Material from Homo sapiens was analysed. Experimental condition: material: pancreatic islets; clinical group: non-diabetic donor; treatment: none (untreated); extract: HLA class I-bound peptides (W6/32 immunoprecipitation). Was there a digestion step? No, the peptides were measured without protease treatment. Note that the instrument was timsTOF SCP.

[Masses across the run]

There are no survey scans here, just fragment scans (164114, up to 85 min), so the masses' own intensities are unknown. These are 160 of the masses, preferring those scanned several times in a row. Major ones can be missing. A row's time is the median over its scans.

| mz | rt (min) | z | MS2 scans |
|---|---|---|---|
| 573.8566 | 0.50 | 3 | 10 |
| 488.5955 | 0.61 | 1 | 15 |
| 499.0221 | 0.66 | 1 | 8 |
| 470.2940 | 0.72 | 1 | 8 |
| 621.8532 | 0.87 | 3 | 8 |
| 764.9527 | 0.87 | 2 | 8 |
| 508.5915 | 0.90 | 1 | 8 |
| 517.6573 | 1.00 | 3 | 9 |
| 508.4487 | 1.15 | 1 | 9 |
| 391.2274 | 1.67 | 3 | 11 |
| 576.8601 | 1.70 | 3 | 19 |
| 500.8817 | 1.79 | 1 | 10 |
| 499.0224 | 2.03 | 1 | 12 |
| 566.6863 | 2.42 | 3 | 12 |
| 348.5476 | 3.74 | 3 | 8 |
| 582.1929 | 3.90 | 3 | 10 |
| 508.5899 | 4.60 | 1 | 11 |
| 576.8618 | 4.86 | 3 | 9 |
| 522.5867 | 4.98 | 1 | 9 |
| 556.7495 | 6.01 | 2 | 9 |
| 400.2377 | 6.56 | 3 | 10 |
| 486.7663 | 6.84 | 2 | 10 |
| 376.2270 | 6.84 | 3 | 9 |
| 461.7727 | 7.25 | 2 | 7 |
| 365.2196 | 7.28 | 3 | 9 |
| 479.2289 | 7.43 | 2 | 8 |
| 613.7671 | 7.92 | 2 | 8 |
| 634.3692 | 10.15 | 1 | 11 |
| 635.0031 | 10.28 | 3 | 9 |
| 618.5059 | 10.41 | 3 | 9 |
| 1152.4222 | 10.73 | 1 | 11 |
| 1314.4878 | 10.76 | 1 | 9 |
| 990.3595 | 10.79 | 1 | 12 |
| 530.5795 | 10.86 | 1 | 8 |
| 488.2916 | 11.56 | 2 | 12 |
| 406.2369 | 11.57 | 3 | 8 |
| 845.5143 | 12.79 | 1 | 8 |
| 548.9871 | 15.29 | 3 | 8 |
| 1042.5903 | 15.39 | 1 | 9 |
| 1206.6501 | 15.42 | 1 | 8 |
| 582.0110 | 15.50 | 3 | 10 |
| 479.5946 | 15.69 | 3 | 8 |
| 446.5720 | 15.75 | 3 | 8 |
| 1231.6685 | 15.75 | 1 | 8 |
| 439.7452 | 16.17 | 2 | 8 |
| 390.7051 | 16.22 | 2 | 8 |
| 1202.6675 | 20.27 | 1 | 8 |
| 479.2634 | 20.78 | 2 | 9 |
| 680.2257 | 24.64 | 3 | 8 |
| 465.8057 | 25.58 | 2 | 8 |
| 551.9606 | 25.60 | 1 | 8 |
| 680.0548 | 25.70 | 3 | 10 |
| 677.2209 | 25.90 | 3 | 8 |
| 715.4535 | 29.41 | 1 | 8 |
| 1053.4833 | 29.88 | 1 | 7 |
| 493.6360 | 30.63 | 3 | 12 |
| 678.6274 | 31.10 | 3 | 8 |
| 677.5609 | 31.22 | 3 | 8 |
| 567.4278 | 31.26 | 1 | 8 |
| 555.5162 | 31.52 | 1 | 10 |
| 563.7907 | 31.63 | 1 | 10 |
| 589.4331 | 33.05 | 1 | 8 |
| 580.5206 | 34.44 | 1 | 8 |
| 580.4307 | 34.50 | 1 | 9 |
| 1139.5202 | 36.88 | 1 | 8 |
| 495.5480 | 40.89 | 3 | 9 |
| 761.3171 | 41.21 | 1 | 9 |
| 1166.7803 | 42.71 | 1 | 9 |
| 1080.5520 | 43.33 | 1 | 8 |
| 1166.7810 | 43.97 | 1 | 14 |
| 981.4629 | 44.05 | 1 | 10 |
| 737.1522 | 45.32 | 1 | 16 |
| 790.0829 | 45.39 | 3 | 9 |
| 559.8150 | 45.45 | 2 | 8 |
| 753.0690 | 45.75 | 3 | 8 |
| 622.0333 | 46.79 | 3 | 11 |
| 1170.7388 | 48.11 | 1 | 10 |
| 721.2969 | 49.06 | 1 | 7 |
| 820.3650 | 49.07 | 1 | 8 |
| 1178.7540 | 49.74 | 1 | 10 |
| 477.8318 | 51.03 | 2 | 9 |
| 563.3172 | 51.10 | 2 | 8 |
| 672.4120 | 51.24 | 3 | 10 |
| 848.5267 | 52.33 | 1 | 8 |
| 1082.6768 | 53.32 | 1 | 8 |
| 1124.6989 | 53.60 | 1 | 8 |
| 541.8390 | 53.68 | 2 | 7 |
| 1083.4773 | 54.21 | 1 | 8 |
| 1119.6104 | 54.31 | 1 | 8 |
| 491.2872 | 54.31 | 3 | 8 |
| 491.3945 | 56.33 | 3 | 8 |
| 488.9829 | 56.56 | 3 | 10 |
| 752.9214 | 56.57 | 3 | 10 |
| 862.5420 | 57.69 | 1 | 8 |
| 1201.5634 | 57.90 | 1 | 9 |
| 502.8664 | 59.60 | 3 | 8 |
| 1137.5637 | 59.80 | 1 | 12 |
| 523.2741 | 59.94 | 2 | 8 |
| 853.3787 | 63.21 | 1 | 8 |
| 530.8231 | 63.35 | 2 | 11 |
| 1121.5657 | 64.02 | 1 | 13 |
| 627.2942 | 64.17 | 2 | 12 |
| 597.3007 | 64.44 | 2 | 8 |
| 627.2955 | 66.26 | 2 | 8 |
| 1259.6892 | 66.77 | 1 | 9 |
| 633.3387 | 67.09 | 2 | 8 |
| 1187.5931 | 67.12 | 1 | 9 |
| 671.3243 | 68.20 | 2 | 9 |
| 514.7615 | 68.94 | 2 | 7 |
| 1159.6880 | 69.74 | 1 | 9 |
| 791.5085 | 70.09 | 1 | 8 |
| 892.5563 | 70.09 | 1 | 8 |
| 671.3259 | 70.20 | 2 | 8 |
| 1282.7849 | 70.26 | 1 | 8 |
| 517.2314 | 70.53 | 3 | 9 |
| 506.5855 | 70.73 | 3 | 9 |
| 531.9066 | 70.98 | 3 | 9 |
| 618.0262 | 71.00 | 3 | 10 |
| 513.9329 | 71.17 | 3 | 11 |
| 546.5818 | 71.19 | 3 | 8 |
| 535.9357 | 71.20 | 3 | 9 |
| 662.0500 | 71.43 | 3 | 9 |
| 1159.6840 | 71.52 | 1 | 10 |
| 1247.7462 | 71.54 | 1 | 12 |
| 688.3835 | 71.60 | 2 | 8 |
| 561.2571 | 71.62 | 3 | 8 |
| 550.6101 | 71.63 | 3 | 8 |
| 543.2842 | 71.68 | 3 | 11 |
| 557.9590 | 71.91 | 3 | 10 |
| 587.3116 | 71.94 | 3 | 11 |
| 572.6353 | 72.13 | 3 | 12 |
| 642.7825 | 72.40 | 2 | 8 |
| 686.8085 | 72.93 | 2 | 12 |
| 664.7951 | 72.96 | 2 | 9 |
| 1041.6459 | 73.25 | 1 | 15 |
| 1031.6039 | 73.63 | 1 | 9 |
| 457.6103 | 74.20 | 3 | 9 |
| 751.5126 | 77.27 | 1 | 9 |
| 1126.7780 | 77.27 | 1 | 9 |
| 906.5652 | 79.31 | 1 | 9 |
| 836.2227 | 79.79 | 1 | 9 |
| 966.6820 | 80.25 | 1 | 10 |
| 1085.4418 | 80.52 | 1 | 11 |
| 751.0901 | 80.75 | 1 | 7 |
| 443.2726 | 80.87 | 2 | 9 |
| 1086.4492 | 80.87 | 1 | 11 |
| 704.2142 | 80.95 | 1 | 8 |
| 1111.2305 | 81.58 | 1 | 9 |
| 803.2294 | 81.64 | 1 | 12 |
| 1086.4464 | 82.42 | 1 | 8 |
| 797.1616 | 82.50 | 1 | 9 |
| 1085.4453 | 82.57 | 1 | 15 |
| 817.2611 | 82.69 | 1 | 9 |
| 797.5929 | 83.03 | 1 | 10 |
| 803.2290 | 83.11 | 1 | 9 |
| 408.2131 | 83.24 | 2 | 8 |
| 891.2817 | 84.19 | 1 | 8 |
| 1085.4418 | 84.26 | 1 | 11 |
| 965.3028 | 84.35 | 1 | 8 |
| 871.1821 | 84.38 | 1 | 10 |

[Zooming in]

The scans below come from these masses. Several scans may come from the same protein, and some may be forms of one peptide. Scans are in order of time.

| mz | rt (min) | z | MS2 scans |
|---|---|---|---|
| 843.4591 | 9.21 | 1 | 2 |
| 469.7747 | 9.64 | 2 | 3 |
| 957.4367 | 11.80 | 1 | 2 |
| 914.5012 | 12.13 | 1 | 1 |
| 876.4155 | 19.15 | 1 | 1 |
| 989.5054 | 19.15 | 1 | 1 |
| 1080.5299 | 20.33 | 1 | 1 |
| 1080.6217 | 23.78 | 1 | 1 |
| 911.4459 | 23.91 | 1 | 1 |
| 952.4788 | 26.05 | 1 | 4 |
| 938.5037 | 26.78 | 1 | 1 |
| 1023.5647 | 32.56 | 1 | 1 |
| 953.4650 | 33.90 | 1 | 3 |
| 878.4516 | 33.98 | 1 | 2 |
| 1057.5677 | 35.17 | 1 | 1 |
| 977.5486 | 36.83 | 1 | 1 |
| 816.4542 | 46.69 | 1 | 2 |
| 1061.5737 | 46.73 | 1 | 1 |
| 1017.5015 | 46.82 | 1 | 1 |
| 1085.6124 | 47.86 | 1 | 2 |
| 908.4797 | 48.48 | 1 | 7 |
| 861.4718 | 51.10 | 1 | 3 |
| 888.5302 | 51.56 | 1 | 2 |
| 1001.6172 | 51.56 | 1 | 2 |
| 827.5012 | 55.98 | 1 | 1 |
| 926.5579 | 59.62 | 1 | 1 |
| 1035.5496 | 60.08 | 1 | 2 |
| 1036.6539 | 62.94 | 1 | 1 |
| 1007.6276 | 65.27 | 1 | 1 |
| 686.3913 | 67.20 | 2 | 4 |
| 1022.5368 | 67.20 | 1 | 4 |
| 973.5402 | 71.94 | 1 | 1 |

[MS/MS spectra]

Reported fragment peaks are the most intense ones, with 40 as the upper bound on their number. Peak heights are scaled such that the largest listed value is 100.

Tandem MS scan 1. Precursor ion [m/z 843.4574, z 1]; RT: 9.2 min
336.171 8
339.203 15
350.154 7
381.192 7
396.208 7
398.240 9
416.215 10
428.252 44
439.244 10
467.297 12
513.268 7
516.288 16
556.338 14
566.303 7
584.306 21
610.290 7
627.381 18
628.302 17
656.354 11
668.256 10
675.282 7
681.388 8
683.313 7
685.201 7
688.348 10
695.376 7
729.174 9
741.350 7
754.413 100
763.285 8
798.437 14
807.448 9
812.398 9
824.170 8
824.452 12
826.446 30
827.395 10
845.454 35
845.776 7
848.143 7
ID: SEAKPAAVA
Est. probability: 95%
Labelled peaks:
m/z 428.252: y5
m/z 627.381: y7
m/z 416.215: b4
m/z 513.268: b5
m/z 584.306: b6
m/z 754.413: b8
m/z 339.203: int. PAAV

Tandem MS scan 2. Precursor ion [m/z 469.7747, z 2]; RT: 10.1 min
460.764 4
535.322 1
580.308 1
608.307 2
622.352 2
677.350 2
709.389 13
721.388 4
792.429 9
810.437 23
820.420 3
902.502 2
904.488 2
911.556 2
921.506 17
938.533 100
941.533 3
ID: KTSSGFLAK
Est. probability: 99%
Labelled peaks:
m/z 535.322: y5
m/z 622.352: y6
m/z 709.389: y7
m/z 810.437: y8
m/z 608.307: b6
m/z 721.388: b7
m/z 792.429: b8
m/z 580.308: a6
m/z 460.764: precursor-H2O 2+
m/z 938.533: precursor

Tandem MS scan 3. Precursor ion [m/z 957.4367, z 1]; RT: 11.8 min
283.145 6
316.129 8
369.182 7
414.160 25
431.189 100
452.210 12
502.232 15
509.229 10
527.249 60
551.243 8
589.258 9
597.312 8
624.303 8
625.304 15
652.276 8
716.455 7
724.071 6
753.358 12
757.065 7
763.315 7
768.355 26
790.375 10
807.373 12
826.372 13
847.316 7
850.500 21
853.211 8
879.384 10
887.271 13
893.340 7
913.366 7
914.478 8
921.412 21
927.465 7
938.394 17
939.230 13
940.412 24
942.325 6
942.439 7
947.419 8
ID: PEAASAPGSGN
Est. probability: 95%
Labelled peaks:
m/z 431.189: y5
m/z 502.232: y6
m/z 589.258: y7
m/z 369.182: b4
m/z 527.249: b6
m/z 624.303: b7
m/z 768.355: b9
m/z 316.129: y4-H2O
m/z 414.160: y5-NH3
m/z 509.229: b6-H2O
m/z 807.373: b10-H2O
m/z 940.412: precursor-NH3

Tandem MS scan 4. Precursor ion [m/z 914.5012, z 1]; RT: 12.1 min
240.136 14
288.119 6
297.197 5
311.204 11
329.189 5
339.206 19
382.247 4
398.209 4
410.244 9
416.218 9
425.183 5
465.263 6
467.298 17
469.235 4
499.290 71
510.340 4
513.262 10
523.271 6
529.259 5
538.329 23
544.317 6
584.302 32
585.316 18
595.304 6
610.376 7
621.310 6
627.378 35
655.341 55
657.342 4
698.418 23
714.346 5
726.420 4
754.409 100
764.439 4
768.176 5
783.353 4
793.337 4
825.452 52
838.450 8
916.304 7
Against scan 1, the neutral mass is about 71.04 Da heavier. Shared peaks include scan 1's b4, b5, b6 and b8. Moved by the same mass: scan 1's y5 to 499.290 (y6 here), y7 to 698.418 (y8 here).
ID: SEAKPAAVAA
Est. probability: 99%
Labelled peaks:
m/z 499.290: y6
m/z 627.378: y7
m/z 698.418: y8
m/z 288.119: b3
m/z 416.218: b4
m/z 513.262: b5
m/z 584.302: b6
m/z 655.341: b7
m/z 754.409: b8
m/z 825.452: b9
m/z 726.420: a8
m/z 240.136: int. PAA
m/z 297.197: int. AKP
m/z 339.206: int. PAAV
m/z 410.244: int. PAAVA

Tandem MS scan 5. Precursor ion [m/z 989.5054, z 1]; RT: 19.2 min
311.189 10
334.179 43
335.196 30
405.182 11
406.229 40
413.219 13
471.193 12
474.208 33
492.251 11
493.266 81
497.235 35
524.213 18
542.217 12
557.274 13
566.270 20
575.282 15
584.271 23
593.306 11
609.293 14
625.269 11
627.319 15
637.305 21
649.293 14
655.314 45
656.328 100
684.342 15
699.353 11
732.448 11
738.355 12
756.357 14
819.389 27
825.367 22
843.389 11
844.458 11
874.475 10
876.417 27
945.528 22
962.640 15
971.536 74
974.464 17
ID: IGYYSATSK
Est. probability: 99%
Labelled peaks:
m/z 335.196: y3
m/z 406.229: y4
m/z 493.266: y5
m/z 656.328: y6
m/z 819.389: y7
m/z 876.417: y8
m/z 334.179: b3
m/z 497.235: b4
m/z 584.271: b5
m/z 655.314: b6
m/z 756.357: b7
m/z 843.389: b8
m/z 566.270: b5-H2O
m/z 637.305: b6-H2O
m/z 738.355: b7-H2O
m/z 825.367: b8-H2O
m/z 627.319: a6
m/z 471.193: int. GYYS

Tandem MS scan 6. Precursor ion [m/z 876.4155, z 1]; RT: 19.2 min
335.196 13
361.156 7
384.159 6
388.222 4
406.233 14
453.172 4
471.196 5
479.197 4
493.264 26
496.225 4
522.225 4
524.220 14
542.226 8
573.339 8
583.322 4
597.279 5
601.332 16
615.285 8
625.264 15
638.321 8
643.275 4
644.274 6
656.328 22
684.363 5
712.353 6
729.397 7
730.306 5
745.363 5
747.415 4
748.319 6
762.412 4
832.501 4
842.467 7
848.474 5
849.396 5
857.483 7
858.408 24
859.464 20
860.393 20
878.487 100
Against scan 5, this peptide measures about 113.09 Da lighter. Recurring here: that scan's y3, y4, y5 and y6. Moved by the same mass: scan 5's b6 to 542.226 (b5 here), b7 to 643.275 (b6 here), b8 to 730.306 (b7 here).
ID: GYYSATSK
Est. probability: 99%
Labelled peaks:
m/z 335.196: y3
m/z 406.233: y4
m/z 493.264: y5
m/z 656.328: y6
m/z 384.159: b3
m/z 471.196: b4
m/z 542.226: b5
m/z 643.275: b6
m/z 730.306: b7
m/z 388.222: y4-H2O
m/z 638.321: y6-H2O
m/z 453.172: b4-H2O
m/z 524.220: b5-H2O
m/z 625.264: b6-H2O
m/z 615.285: a6
m/z 858.408: precursor-H2O

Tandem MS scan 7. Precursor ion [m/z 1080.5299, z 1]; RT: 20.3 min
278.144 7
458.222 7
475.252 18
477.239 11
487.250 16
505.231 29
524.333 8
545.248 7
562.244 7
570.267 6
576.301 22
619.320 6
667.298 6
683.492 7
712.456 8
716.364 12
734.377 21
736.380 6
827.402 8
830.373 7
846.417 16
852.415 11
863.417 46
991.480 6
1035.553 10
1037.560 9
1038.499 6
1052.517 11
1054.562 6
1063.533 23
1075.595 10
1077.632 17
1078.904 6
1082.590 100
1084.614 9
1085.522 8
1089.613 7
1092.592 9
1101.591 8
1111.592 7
ID: VEFETKEQA
Est. probability: 99%
Labelled peaks:
m/z 475.252: y4
m/z 576.301: y5
m/z 852.415: y7
m/z 505.231: b4
m/z 734.377: b6
m/z 863.417: b7
m/z 991.480: b8
m/z 458.222: y4-NH3
m/z 716.364: b6-H2O
m/z 477.239: a4
m/z 487.250: int. TKEQ

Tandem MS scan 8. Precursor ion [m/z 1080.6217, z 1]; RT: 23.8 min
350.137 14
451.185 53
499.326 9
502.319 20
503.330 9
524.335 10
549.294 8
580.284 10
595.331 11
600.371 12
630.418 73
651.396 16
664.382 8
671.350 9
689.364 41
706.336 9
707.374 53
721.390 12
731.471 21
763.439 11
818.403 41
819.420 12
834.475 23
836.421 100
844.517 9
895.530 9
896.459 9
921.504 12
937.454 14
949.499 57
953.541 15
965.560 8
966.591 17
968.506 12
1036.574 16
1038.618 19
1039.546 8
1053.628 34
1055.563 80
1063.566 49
ID: DAYTKKELI
Est. probability: 90%
Labelled peaks:
m/z 502.319: y4
m/z 630.418: y5
m/z 731.471: y6
m/z 965.560: y8
m/z 350.137: b3
m/z 451.185: b4
m/z 707.374: b6
m/z 836.421: b7
m/z 949.499: b8
m/z 689.364: b6-H2O
m/z 818.403: b7-H2O
m/z 921.504: a8
m/z 1063.566: precursor-NH3
m/z 499.326: int. KKEL
m/z 503.330: y4 M+1
m/z 819.420: b7-H2O M+1

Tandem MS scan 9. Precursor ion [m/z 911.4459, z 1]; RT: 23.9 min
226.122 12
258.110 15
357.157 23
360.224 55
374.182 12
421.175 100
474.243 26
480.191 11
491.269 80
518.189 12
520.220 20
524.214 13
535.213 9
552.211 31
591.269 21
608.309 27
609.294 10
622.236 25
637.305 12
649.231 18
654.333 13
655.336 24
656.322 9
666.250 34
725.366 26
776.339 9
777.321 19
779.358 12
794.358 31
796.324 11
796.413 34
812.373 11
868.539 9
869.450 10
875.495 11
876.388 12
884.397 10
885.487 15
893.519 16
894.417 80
ID: DAAYMNKV
Est. probability: 99%
Labelled peaks:
m/z 360.224: y3
m/z 491.269: y4
m/z 654.333: y5
m/z 725.366: y6
m/z 796.413: y7
m/z 258.110: b3
m/z 421.175: b4
m/z 552.211: b5
m/z 666.250: b6
m/z 794.358: b7
m/z 474.243: y4-NH3
m/z 637.305: y5-NH3
m/z 649.231: b6-NH3
m/z 776.339: b7-H2O
m/z 777.321: b7-NH3
m/z 524.214: a5
m/z 894.417: precursor-NH3
m/z 374.182: int. MNK
m/z 480.191: int. AYMN

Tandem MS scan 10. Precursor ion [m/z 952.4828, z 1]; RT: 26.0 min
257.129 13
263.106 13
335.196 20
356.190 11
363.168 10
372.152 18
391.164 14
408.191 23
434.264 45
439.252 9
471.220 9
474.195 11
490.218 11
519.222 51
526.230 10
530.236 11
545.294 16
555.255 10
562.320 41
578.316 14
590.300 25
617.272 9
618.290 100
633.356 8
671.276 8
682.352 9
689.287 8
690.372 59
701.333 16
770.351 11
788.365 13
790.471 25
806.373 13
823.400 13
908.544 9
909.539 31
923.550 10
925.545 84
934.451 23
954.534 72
ID: FDGAQVTSK
Est. probability: 99%
Labelled peaks:
m/z 335.196: y3
m/z 434.264: y4
m/z 562.320: y5
m/z 633.356: y6
m/z 690.372: y7
m/z 263.106: b2
m/z 391.164: b4
m/z 519.222: b5
m/z 618.290: b6
m/z 806.373: b8
m/z 545.294: y5-NH3
m/z 701.333: b7-H2O
m/z 788.365: b8-H2O
m/z 363.168: a4
m/z 590.300: a6
m/z 934.451: precursor-H2O
m/z 257.129: int. GAQ
m/z 356.190: int. GAQV
m/z 372.152: int. DGAQ

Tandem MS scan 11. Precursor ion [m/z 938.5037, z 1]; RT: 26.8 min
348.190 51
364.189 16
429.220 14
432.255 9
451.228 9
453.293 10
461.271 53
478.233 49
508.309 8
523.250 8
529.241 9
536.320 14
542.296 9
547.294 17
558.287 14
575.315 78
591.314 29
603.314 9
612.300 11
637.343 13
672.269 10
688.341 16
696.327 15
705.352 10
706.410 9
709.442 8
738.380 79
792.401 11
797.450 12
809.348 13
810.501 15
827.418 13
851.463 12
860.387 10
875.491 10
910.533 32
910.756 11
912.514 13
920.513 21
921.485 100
ID: SLYNLGGSK
Est. probability: 99%
Labelled peaks:
m/z 348.190: y4
m/z 461.271: y5
m/z 575.315: y6
m/z 738.380: y7
m/z 851.463: y8
m/z 364.189: b3
m/z 478.233: b4
m/z 591.314: b5
m/z 705.352: b7
m/z 792.401: b8
m/z 558.287: y6-NH3
m/z 688.341: b7-NH3
m/z 921.485: precursor-NH3

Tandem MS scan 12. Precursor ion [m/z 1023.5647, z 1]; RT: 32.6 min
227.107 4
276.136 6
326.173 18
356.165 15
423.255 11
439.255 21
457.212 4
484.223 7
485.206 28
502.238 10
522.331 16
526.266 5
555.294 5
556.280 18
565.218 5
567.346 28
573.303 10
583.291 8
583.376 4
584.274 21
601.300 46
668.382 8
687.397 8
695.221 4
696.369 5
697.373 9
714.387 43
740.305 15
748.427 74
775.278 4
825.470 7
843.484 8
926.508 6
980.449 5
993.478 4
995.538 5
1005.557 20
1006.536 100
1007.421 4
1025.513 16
ID: QFPEVIKY
Est. probability: 99%
Labelled peaks:
m/z 522.331: y4
m/z 748.427: y6
m/z 276.136: b2
m/z 502.238: b4
m/z 601.300: b5
m/z 714.387: b6
m/z 484.223: b4-H2O
m/z 485.206: b4-NH3
m/z 583.291: b5-H2O
m/z 584.274: b5-NH3
m/z 696.369: b6-H2O
m/z 573.303: a5
m/z 1006.536: precursor-NH3
m/z 227.107: int. PE
m/z 326.173: int. PEV
m/z 439.255: int. PEVI
m/z 567.346: int. PEVIK

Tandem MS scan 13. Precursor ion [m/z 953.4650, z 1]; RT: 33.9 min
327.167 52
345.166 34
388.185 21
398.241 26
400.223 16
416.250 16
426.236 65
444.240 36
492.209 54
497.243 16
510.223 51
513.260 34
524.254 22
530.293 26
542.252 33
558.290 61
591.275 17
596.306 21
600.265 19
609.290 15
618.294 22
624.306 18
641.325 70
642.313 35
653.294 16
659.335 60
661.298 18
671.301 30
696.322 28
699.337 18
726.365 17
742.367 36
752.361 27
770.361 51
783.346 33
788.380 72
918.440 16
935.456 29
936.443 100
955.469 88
ID: VASSVNTEF
Est. probability: 99%
Labelled peaks:
m/z 510.223: y4
m/z 609.290: y5
m/z 696.322: y6
m/z 783.346: y7
m/z 444.240: b5
m/z 558.290: b6
m/z 659.335: b7
m/z 788.380: b8
m/z 492.209: y4-H2O
m/z 591.275: y5-H2O
m/z 327.167: b4-H2O
m/z 426.236: b5-H2O
m/z 641.325: b7-H2O
m/z 642.313: b7-NH3
m/z 770.361: b8-H2O
m/z 416.250: a5
m/z 530.293: a6
m/z 935.456: precursor-H2O
m/z 936.443: precursor-NH3
m/z 388.185: int. SSVN

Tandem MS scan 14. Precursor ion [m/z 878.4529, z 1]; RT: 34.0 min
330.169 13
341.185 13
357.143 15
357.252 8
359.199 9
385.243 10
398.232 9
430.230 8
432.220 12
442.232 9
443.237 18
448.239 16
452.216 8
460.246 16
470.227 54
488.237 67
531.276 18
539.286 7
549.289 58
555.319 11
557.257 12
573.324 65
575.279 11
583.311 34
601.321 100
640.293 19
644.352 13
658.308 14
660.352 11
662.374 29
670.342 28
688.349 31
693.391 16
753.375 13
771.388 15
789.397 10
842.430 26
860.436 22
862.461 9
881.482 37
ID: SEITGLSTA
Est. probability: 99%
Labelled peaks:
m/z 448.239: y5
m/z 549.289: y6
m/z 662.374: y7
m/z 330.169: b3
m/z 488.237: b5
m/z 601.321: b6
m/z 688.349: b7
m/z 789.397: b8
m/z 430.230: y5-H2O
m/z 531.276: y6-H2O
m/z 644.352: y7-H2O
m/z 470.227: b5-H2O
m/z 583.311: b6-H2O
m/z 670.342: b7-H2O
m/z 771.388: b8-H2O
m/z 460.246: a5
m/z 573.324: a6
m/z 660.352: a7
m/z 860.436: precursor-H2O
m/z 359.199: int. TGLS
m/z 385.243: int. ITGL

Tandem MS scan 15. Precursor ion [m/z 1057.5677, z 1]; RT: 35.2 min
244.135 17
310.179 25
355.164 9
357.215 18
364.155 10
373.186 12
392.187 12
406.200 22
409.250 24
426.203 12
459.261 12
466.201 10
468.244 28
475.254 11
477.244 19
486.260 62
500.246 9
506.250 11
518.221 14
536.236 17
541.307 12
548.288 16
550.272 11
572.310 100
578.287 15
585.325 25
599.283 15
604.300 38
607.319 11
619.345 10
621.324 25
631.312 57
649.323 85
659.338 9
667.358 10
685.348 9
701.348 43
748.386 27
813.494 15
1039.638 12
ID: ATALEYVYK
Est. probability: 99%
Labelled peaks:
m/z 310.179: y2
m/z 409.250: y3
m/z 572.310: y4
m/z 701.348: y5
m/z 244.135: b3
m/z 357.215: b4
m/z 486.260: b5
m/z 649.323: b6
m/z 748.386: b7
m/z 468.244: b5-H2O
m/z 631.312: b6-H2O
m/z 621.324: a6
m/z 392.187: int. EYV
m/z 406.200: int. LEY
m/z 426.203: int. YVY
m/z 477.244: int. ALEY

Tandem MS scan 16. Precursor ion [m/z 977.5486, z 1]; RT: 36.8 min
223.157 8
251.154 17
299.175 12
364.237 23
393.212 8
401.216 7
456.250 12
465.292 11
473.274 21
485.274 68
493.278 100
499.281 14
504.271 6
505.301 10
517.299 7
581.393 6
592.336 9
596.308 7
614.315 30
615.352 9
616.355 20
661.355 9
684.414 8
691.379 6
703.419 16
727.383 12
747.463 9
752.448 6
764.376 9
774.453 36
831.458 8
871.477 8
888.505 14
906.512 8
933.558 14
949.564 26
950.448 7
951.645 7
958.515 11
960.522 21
ID: HLIEPLANA
Est. probability: 99%
Labelled peaks:
m/z 485.274: y5
m/z 614.315: y6
m/z 251.154: b2
m/z 364.237: b3
m/z 493.278: b4
m/z 703.419: b6
m/z 774.453: b7
m/z 888.505: b8
m/z 596.308: y6-H2O
m/z 871.477: b8-NH3
m/z 223.157: a2
m/z 960.522: precursor-NH3
m/z 299.175: int. LAN

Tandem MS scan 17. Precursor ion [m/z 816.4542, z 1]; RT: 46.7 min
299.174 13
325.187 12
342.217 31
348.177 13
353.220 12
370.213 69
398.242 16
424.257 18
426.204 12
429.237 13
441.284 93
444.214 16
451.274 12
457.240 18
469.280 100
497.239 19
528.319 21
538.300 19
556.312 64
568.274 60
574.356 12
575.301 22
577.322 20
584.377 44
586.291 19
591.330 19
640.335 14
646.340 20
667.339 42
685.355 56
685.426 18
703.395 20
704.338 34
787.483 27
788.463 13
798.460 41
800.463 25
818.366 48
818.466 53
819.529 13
ID: GLAGAVSEL
Est. probability: 99%
Labelled peaks:
m/z 348.177: y3
m/z 575.301: y6
m/z 646.340: y7
m/z 299.174: b4
m/z 370.213: b5
m/z 469.280: b6
m/z 556.312: b7
m/z 685.355: b8
m/z 429.237: y4-H2O
m/z 451.274: b6-H2O
m/z 538.300: b7-H2O
m/z 667.339: b8-H2O
m/z 342.217: a5
m/z 441.284: a6
m/z 528.319: a7

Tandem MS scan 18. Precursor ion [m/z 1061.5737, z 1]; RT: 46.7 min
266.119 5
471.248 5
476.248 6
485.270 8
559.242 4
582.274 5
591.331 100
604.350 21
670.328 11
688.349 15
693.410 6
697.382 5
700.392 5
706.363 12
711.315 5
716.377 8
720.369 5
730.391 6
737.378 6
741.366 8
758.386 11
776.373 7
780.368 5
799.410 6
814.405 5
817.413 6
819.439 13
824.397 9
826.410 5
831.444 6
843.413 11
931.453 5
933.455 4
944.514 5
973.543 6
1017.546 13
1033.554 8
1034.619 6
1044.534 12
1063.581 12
ID: IELDMRTIA
Est. probability: 99%
Labelled peaks:
m/z 591.331: y5
m/z 706.363: y6
m/z 819.439: y7
m/z 471.248: b4
m/z 758.386: b6
m/z 688.349: y6-H2O
m/z 931.453: y8-NH3
m/z 741.366: b6-NH3
m/z 730.391: a6
m/z 1044.534: precursor-NH3

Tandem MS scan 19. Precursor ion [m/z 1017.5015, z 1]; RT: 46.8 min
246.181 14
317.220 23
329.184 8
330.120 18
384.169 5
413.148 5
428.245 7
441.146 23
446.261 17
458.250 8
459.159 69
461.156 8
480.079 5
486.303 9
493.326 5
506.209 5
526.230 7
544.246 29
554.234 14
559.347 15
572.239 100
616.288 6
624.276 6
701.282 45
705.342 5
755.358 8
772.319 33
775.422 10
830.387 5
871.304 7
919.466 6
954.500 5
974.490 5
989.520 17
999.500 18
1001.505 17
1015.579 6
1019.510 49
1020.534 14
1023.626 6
ID: [Gln->pyro-Glu]-QMSEIEAKV
Est. probability: 99%
Labelled peaks:
m/z 246.181: y2
m/z 317.220: y3
m/z 446.261: y4
m/z 559.347: y5
m/z 775.422: y7
m/z 459.159: b4
m/z 572.239: b5
m/z 701.282: b6
m/z 772.319: b7
m/z 428.245: y4-H2O
m/z 441.146: b4-H2O
m/z 554.234: b5-H2O
m/z 544.246: a5
m/z 329.184: int. EAK

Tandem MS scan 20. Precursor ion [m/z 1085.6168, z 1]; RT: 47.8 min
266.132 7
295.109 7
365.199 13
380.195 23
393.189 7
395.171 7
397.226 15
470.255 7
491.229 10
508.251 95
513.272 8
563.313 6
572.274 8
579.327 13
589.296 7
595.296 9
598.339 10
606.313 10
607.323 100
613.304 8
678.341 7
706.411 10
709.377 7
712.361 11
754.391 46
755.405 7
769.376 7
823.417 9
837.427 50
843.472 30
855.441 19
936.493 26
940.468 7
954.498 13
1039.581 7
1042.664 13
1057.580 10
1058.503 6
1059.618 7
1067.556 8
ID: LEHQVFTVL
Est. probability: 99%
Labelled peaks:
m/z 706.411: y6
m/z 843.472: y7
m/z 380.195: b3
m/z 508.251: b4
m/z 607.323: b5
m/z 754.391: b6
m/z 855.441: b7
m/z 954.498: b8
m/z 491.229: b4-NH3
m/z 589.296: b5-H2O
m/z 837.427: b7-H2O
m/z 936.493: b8-H2O
m/z 579.327: a5
m/z 365.199: int. HQV
m/z 395.171: int. EHQ
m/z 755.405: b6 M+1

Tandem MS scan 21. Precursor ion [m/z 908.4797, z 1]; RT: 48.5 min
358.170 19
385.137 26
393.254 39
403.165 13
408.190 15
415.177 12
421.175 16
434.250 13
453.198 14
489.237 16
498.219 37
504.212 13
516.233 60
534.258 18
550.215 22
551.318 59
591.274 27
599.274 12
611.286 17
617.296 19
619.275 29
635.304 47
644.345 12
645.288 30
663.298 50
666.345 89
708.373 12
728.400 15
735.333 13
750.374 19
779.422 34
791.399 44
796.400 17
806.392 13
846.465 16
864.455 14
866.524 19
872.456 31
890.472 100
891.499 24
ID: LEDGTFKV
Est. probability: 99%
Labelled peaks:
m/z 393.254: y3
m/z 551.318: y5
m/z 666.345: y6
m/z 358.170: b3
m/z 415.177: b4
m/z 516.233: b5
m/z 663.298: b6
m/z 791.399: b7
m/z 498.219: b5-H2O
m/z 645.288: b6-H2O
m/z 635.304: a6
m/z 890.472: precursor-H2O
m/z 421.175: int. DGTF

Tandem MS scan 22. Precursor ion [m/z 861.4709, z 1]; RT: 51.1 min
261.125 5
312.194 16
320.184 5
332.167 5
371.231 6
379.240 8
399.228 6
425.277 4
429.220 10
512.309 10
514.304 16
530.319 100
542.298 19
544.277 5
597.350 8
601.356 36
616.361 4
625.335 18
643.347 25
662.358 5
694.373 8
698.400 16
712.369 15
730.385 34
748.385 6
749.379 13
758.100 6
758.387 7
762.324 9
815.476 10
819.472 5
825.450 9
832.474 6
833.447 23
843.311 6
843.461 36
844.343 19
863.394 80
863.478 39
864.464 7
ID: YPAPLTSI
Est. probability: 99%
Labelled peaks:
m/z 320.184: y3
m/z 530.319: y5
m/z 601.356: y6
m/z 698.400: y7
m/z 261.125: b2
m/z 332.167: b3
m/z 429.220: b4
m/z 542.298: b5
m/z 643.347: b6
m/z 730.385: b7
m/z 512.309: y5-H2O
m/z 625.335: b6-H2O
m/z 712.369: b7-H2O
m/z 514.304: a5
m/z 843.461: precursor-H2O
m/z 312.194: int. PLT
m/z 379.240: int. PAPL
m/z 399.228: int. PLTS

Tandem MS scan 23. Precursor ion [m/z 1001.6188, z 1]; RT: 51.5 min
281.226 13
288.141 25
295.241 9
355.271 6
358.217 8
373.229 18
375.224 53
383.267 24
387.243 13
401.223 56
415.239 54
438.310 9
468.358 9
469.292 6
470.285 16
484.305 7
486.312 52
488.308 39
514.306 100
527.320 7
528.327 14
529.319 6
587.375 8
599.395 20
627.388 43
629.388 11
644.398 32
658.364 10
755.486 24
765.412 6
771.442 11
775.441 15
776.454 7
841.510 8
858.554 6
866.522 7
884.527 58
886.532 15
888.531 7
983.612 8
ID: ILMGVLKEV
Est. probability: 99%
Labelled peaks:
m/z 375.224: y3
m/z 488.308: y4
m/z 587.375: y5
m/z 644.398: y6
m/z 775.441: y7
m/z 888.531: y8
m/z 358.217: b3
m/z 415.239: b4
m/z 514.306: b5
m/z 627.388: b6
m/z 755.486: b7
m/z 884.527: b8
m/z 866.522: b8-H2O
m/z 387.243: a4
m/z 486.312: a5
m/z 599.395: a6
m/z 288.141: int. MGV
m/z 401.223: int. LMGV
m/z 776.454: y7 M+1

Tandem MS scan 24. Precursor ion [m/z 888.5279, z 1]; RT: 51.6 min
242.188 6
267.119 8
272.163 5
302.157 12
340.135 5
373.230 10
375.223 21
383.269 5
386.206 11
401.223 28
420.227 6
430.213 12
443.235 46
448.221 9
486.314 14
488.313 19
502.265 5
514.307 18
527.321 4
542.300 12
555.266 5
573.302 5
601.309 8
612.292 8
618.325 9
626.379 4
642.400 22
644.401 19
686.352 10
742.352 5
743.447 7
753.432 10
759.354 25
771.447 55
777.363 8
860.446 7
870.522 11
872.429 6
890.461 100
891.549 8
Relative to scan 23, this peptide measures about 113.09 Da lighter. Recurring here: scan 23's y3, y4 and y6. Shifted by that mass: that scan's b4 to 302.157 (b3 here), b5 to 401.223 (b4 here), b6 to 514.307 (b5 here), b7 to 642.400 (b6 here), b8 to 771.447 (b7 here).
ID: LMGVLKEV
Est. probability: 99%
Labelled peaks:
m/z 375.223: y3
m/z 488.313: y4
m/z 644.401: y6
m/z 302.157: b3
m/z 401.223: b4
m/z 514.307: b5
m/z 642.400: b6
m/z 771.447: b7
m/z 626.379: y6-H2O
m/z 753.432: b7-H2O
m/z 373.230: a4
m/z 486.314: a5
m/z 743.447: a7
m/z 870.522: precursor-H2O

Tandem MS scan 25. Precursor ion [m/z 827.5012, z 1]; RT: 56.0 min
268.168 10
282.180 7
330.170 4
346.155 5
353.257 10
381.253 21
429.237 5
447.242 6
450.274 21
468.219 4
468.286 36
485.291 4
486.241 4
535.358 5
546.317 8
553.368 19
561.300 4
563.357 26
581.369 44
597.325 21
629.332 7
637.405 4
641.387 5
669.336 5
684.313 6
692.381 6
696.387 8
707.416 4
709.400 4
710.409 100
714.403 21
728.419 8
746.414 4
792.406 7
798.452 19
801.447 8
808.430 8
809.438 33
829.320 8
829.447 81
ID: LPAVSLEV
Est. probability: 98%
Labelled peaks:
m/z 447.242: y4
m/z 546.317: y5
m/z 714.403: y7
m/z 282.180: b3
m/z 381.253: b4
m/z 468.286: b5
m/z 581.369: b6
m/z 710.409: b7
m/z 429.237: y4-H2O
m/z 696.387: y7-H2O
m/z 450.274: b5-H2O
m/z 563.357: b6-H2O
m/z 692.381: b7-H2O
m/z 353.257: a4
m/z 553.368: a6
m/z 268.168: int. PAV
m/z 330.170: int. SLE
m/z 597.325: int. PAVSLE

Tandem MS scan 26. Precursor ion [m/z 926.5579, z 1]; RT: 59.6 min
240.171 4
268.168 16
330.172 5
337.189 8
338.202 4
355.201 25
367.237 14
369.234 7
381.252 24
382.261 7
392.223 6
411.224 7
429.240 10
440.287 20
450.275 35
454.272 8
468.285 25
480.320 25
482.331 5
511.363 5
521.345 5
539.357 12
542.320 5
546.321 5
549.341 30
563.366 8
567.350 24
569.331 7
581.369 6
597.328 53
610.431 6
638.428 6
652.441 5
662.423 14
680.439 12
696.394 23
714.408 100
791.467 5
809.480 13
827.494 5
Compared with scan 25, the neutral mass is about 99.06 Da heavier. Recurring here: scan 25's y5 and y7. Shifted by that mass: that scan's b4 to 480.320 (b5 here), b5 to 567.350 (b6 here), b6 to 680.439 (b7 here), b7 to 809.480 (b8 here).
ID: VLPAVSLEV
Est. probability: 99%
Labelled peaks:
m/z 546.321: y5
m/z 714.408: y7
m/z 827.494: y8
m/z 381.252: b4
m/z 480.320: b5
m/z 567.350: b6
m/z 680.439: b7
m/z 809.480: b8
m/z 429.240: y4-H2O
m/z 696.394: y7-H2O
m/z 549.341: b6-H2O
m/z 662.423: b7-H2O
m/z 791.467: b8-H2O
m/z 539.357: a6
m/z 652.441: a7
m/z 268.168: int. PAV
m/z 330.172: int. SLE
m/z 355.201: int. PAVS
m/z 468.285: int. PAVSL
m/z 597.328: int. PAVSLE
m/z 382.261: b4 M+1

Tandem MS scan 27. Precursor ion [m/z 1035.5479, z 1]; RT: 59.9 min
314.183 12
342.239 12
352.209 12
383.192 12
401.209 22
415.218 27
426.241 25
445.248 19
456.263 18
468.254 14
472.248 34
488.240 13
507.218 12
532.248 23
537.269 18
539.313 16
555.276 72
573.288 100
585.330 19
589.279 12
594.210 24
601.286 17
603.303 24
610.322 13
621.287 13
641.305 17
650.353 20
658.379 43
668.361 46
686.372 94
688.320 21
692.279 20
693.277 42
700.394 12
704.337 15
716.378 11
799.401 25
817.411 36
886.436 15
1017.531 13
ID: TLAETGLMSL
Est. probability: 90%
Labelled peaks:
m/z 415.218: b4
m/z 573.288: b6
m/z 686.372: b7
m/z 817.411: b8
m/z 445.248: y4-H2O
m/z 603.303: y6-H2O
m/z 555.276: b6-H2O
m/z 668.361: b7-H2O
m/z 799.401: b8-H2O
m/z 886.436: b9-H2O
m/z 658.379: a7
m/z 1017.531: precursor-H2O
m/z 401.209: int. ETGL

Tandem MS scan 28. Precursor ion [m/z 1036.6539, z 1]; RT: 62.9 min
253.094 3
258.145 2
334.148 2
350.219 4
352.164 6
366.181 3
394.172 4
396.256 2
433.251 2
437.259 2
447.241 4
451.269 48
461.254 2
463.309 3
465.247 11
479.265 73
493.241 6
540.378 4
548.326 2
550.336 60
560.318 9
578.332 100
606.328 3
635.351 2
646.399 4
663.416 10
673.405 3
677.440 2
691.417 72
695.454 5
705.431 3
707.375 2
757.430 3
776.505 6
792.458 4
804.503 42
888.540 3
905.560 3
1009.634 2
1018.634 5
ID: LLDHVLLTL
Est. probability: 99%
Labelled peaks:
m/z 695.454: y6
m/z 479.265: b4
m/z 578.332: b5
m/z 691.417: b6
m/z 804.503: b7
m/z 905.560: b8
m/z 540.378: y5-H2O
m/z 677.440: y6-H2O
m/z 792.458: y7-H2O
m/z 461.254: b4-H2O
m/z 560.318: b5-H2O
m/z 673.405: b6-H2O
m/z 451.269: a4
m/z 550.336: a5
m/z 663.416: a6
m/z 776.505: a7
m/z 1018.634: precursor-H2O
m/z 253.094: int. DH
m/z 350.219: int. HVL
m/z 352.164: int. DHV
m/z 366.181: int. LDH
m/z 463.309: int. HVLL
m/z 465.247: int. LDHV

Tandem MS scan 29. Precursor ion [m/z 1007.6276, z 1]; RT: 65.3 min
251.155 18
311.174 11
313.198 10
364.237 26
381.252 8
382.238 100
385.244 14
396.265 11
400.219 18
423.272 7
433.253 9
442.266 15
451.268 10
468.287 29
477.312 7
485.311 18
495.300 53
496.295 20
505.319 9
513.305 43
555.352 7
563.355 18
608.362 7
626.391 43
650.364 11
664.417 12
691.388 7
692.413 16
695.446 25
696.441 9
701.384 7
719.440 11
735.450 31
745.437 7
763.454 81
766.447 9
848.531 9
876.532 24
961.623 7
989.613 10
ID: ALQSLLHLL
Est. probability: 99%
Labelled peaks:
m/z 382.238: y3
m/z 695.446: y6
m/z 400.219: b4
m/z 513.305: b5
m/z 626.391: b6
m/z 763.454: b7
m/z 876.532: b8
m/z 364.237: y3-H2O
m/z 495.300: b5-H2O
m/z 745.437: b7-H2O
m/z 485.311: a5
m/z 735.450: a7
m/z 848.531: a8
m/z 989.613: precursor-H2O
m/z 251.155: int. LH
m/z 442.266: int. LQSL
m/z 451.268: int. SLLH
m/z 496.295: b5-H2O M+1
m/z 696.441: y6 M+1

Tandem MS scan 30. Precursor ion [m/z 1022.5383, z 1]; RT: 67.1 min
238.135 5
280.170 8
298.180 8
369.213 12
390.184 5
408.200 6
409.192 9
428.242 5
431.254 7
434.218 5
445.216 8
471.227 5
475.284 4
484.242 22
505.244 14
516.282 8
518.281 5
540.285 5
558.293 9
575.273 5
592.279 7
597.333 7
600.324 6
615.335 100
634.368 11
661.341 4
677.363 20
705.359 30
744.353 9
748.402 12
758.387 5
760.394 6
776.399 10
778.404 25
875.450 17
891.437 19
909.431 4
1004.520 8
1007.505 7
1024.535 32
ID: FPYPSLADI
Est. probability: 99%
Labelled peaks:
m/z 431.254: y4
m/z 518.281: y5
m/z 615.335: y6
m/z 778.404: y7
m/z 875.450: y8
m/z 408.200: b3
m/z 505.244: b4
m/z 592.279: b5
m/z 705.359: b6
m/z 776.399: b7
m/z 891.437: b8
m/z 597.333: y6-H2O
m/z 760.394: y7-H2O
m/z 758.387: b7-H2O
m/z 677.363: a6
m/z 748.402: a7
m/z 1004.520: precursor-H2O
m/z 280.170: int. PSL-H2O
m/z 298.180: int. PSL
m/z 369.213: int. PSLA
m/z 445.216: int. PYPS
m/z 484.242: int. PSLAD
m/z 558.293: int. PYPSL

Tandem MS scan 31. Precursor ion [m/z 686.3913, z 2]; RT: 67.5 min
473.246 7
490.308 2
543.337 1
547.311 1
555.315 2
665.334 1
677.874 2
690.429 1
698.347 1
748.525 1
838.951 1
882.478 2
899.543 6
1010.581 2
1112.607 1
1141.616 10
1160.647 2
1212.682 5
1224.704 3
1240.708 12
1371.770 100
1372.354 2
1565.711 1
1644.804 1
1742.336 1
ID: FPLDPQLAKMVI
Est. probability: 99%
Labelled peaks:
m/z 490.308: y4
m/z 899.543: y8
m/z 1224.704: y11
m/z 473.246: b4
m/z 698.347: b6
m/z 882.478: b8
m/z 1010.581: b9
m/z 1141.616: b10
m/z 1240.708: b11
m/z 555.315: y10-H2O 2+
m/z 1212.682: a11
m/z 677.874: precursor-NH3 2+
m/z 1371.770: precursor

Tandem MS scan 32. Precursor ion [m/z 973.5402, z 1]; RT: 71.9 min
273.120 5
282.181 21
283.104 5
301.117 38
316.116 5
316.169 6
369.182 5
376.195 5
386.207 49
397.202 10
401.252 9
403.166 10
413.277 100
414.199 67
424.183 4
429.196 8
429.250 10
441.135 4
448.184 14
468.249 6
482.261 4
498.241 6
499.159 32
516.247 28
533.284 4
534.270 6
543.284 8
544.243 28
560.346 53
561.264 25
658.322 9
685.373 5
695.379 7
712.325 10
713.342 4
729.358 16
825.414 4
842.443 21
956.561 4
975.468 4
ID: DANIFPALI
Est. probability: 99%
Labelled peaks:
m/z 413.277: y4
m/z 560.346: y5
m/z 301.117: b3
m/z 414.199: b4
m/z 561.264: b5
m/z 658.322: b6
m/z 729.358: b7
m/z 842.443: b8
m/z 544.243: b5-NH3
m/z 712.325: b7-NH3
m/z 825.414: b8-NH3
m/z 273.120: a3
m/z 386.207: a4
m/z 282.181: int. PAL
m/z 316.169: int. FPA
m/z 429.250: int. IFPA

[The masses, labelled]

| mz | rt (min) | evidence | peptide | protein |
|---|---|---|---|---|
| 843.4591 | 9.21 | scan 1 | SEAKPAAVA | TLN1 |
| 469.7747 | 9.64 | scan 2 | KTSSGFLAK | ZFYVE16 |
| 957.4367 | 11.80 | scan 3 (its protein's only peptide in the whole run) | PEAASAPGSGN | DCD, a contaminant (rests on one peptide) |
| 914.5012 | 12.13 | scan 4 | SEAKPAAVAA | TLN1 |
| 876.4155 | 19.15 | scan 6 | GYYSATSK | FAM120A |
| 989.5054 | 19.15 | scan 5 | IGYYSATSK | FAM120A |
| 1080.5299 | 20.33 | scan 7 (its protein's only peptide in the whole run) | VEFETKEQA | LARP7 (rests on one peptide) |
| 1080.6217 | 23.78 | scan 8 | DAYTKKELI | TLN1 |
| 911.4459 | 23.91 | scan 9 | DAAYMNKV | KRT5 (or a close relative), a contaminant |
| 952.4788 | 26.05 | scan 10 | FDGAQVTSK | TP53I11 |
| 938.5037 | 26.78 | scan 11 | SLYNLGGSK | KRT5 (or a close relative), a contaminant |
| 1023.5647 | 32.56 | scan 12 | QFPEVIKY | BAZ2A |
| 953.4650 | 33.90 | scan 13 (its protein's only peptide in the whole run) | VASSVNTEF | TMEM129 (rests on one peptide) |
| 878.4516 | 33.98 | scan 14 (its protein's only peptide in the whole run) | SEITGLSTA | TREX1 (rests on one peptide) |
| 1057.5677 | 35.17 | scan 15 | ATALEYVYK | BLOC1S1 |
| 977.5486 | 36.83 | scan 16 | HLIEPLANA | TLN1 |
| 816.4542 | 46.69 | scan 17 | GLAGAVSEL | TLN1 |
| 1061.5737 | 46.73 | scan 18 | IELDMRTIA | BLOC1S1 |
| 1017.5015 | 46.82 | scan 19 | [Gln->pyro-Glu]-QMSEIEAKV | TLN1 |
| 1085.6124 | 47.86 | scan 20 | LEHQVFTVL | CLP1 |
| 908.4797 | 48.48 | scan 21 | LEDGTFKV | NMRAL1 |
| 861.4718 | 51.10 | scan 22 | YPAPLTSI | ZFYVE16 |
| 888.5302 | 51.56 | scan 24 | LMGVLKEV | DHX15 |
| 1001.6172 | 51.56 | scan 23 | ILMGVLKEV | DHX15 |
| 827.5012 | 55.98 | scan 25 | LPAVSLEV | BAZ2A |
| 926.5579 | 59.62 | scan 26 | VLPAVSLEV | BAZ2A |
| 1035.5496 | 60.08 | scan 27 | TLAETGLMSL | TP53I11 |
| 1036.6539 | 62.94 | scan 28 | LLDHVLLTL | TLN1 |
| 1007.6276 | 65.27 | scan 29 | ALQSLLHLL | KPNA1 |
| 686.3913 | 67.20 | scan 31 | FPLDPQLAKMVI | DHX15 |
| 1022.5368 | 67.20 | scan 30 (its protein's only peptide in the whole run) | FPYPSLADI | HOMEZ (rests on one peptide) |
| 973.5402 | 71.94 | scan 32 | DANIFPALI | KPNA1 |

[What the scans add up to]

- Scans 1, 4, 8, 16, 17, 19 and 28: 7 peptides of Talin-1 (TLN1, Q9Y490). These scans cover residues 288-296, 614-622, 1711-1719, 1898-1907, 1943-1951 and 2250-2258 of its 2541 residues.
- Scans 2 and 22: 2 peptides of Zinc finger FYVE domain-containing protein 16 (ZFYVE16, Q7Z3T8). These scans cover residues 1204-1211 and 1328-1336 of its 1539 residues.
- Scans 5 and 6: 2 peptides of Constitutive coactivator of PPAR-gamma-like protein 1 (FAM120A, Q9NZB2). These scans cover residues 325-333 of its 1118 residues.
- Scans 9 and 11: 2 peptides of Keratin, type II cytoskeletal 5 (KRT5, P13647), a common contaminant. These scans cover residues 64-72 and 280-287 of its 590 residues. 1 of the peptides could also come from a close relative.
- Scans 10 and 27: 2 peptides of Tumor protein p53-inducible protein 11 (TP53I11, O14683). These scans cover residues 92-100 and 150-159 of its 189 residues.
- Scans 12, 25 and 26: 3 peptides of Bromodomain adjacent to zinc finger domain protein 2A (BAZ2A, Q9UIF9). These scans cover residues 476-484 and 589-596 of its 1905 residues.
- Scans 15 and 18: 2 peptides of Biogenesis of lysosome-related organelles complex 1 subunit 1 (BLOC1S1, P78537). These scans cover residues 129-145 of its 153 residues.
- Scans 23, 24 and 31: 3 peptides of ATP-dependent RNA helicase DHX15 (DHX15, O43143). These scans cover residues 271-279 and 565-576 of its 795 residues.
- Scans 29 and 32: 2 peptides of Importin subunit alpha-5 (KPNA1, P52294). These scans cover residues 339-347 and 378-386 of its 538 residues.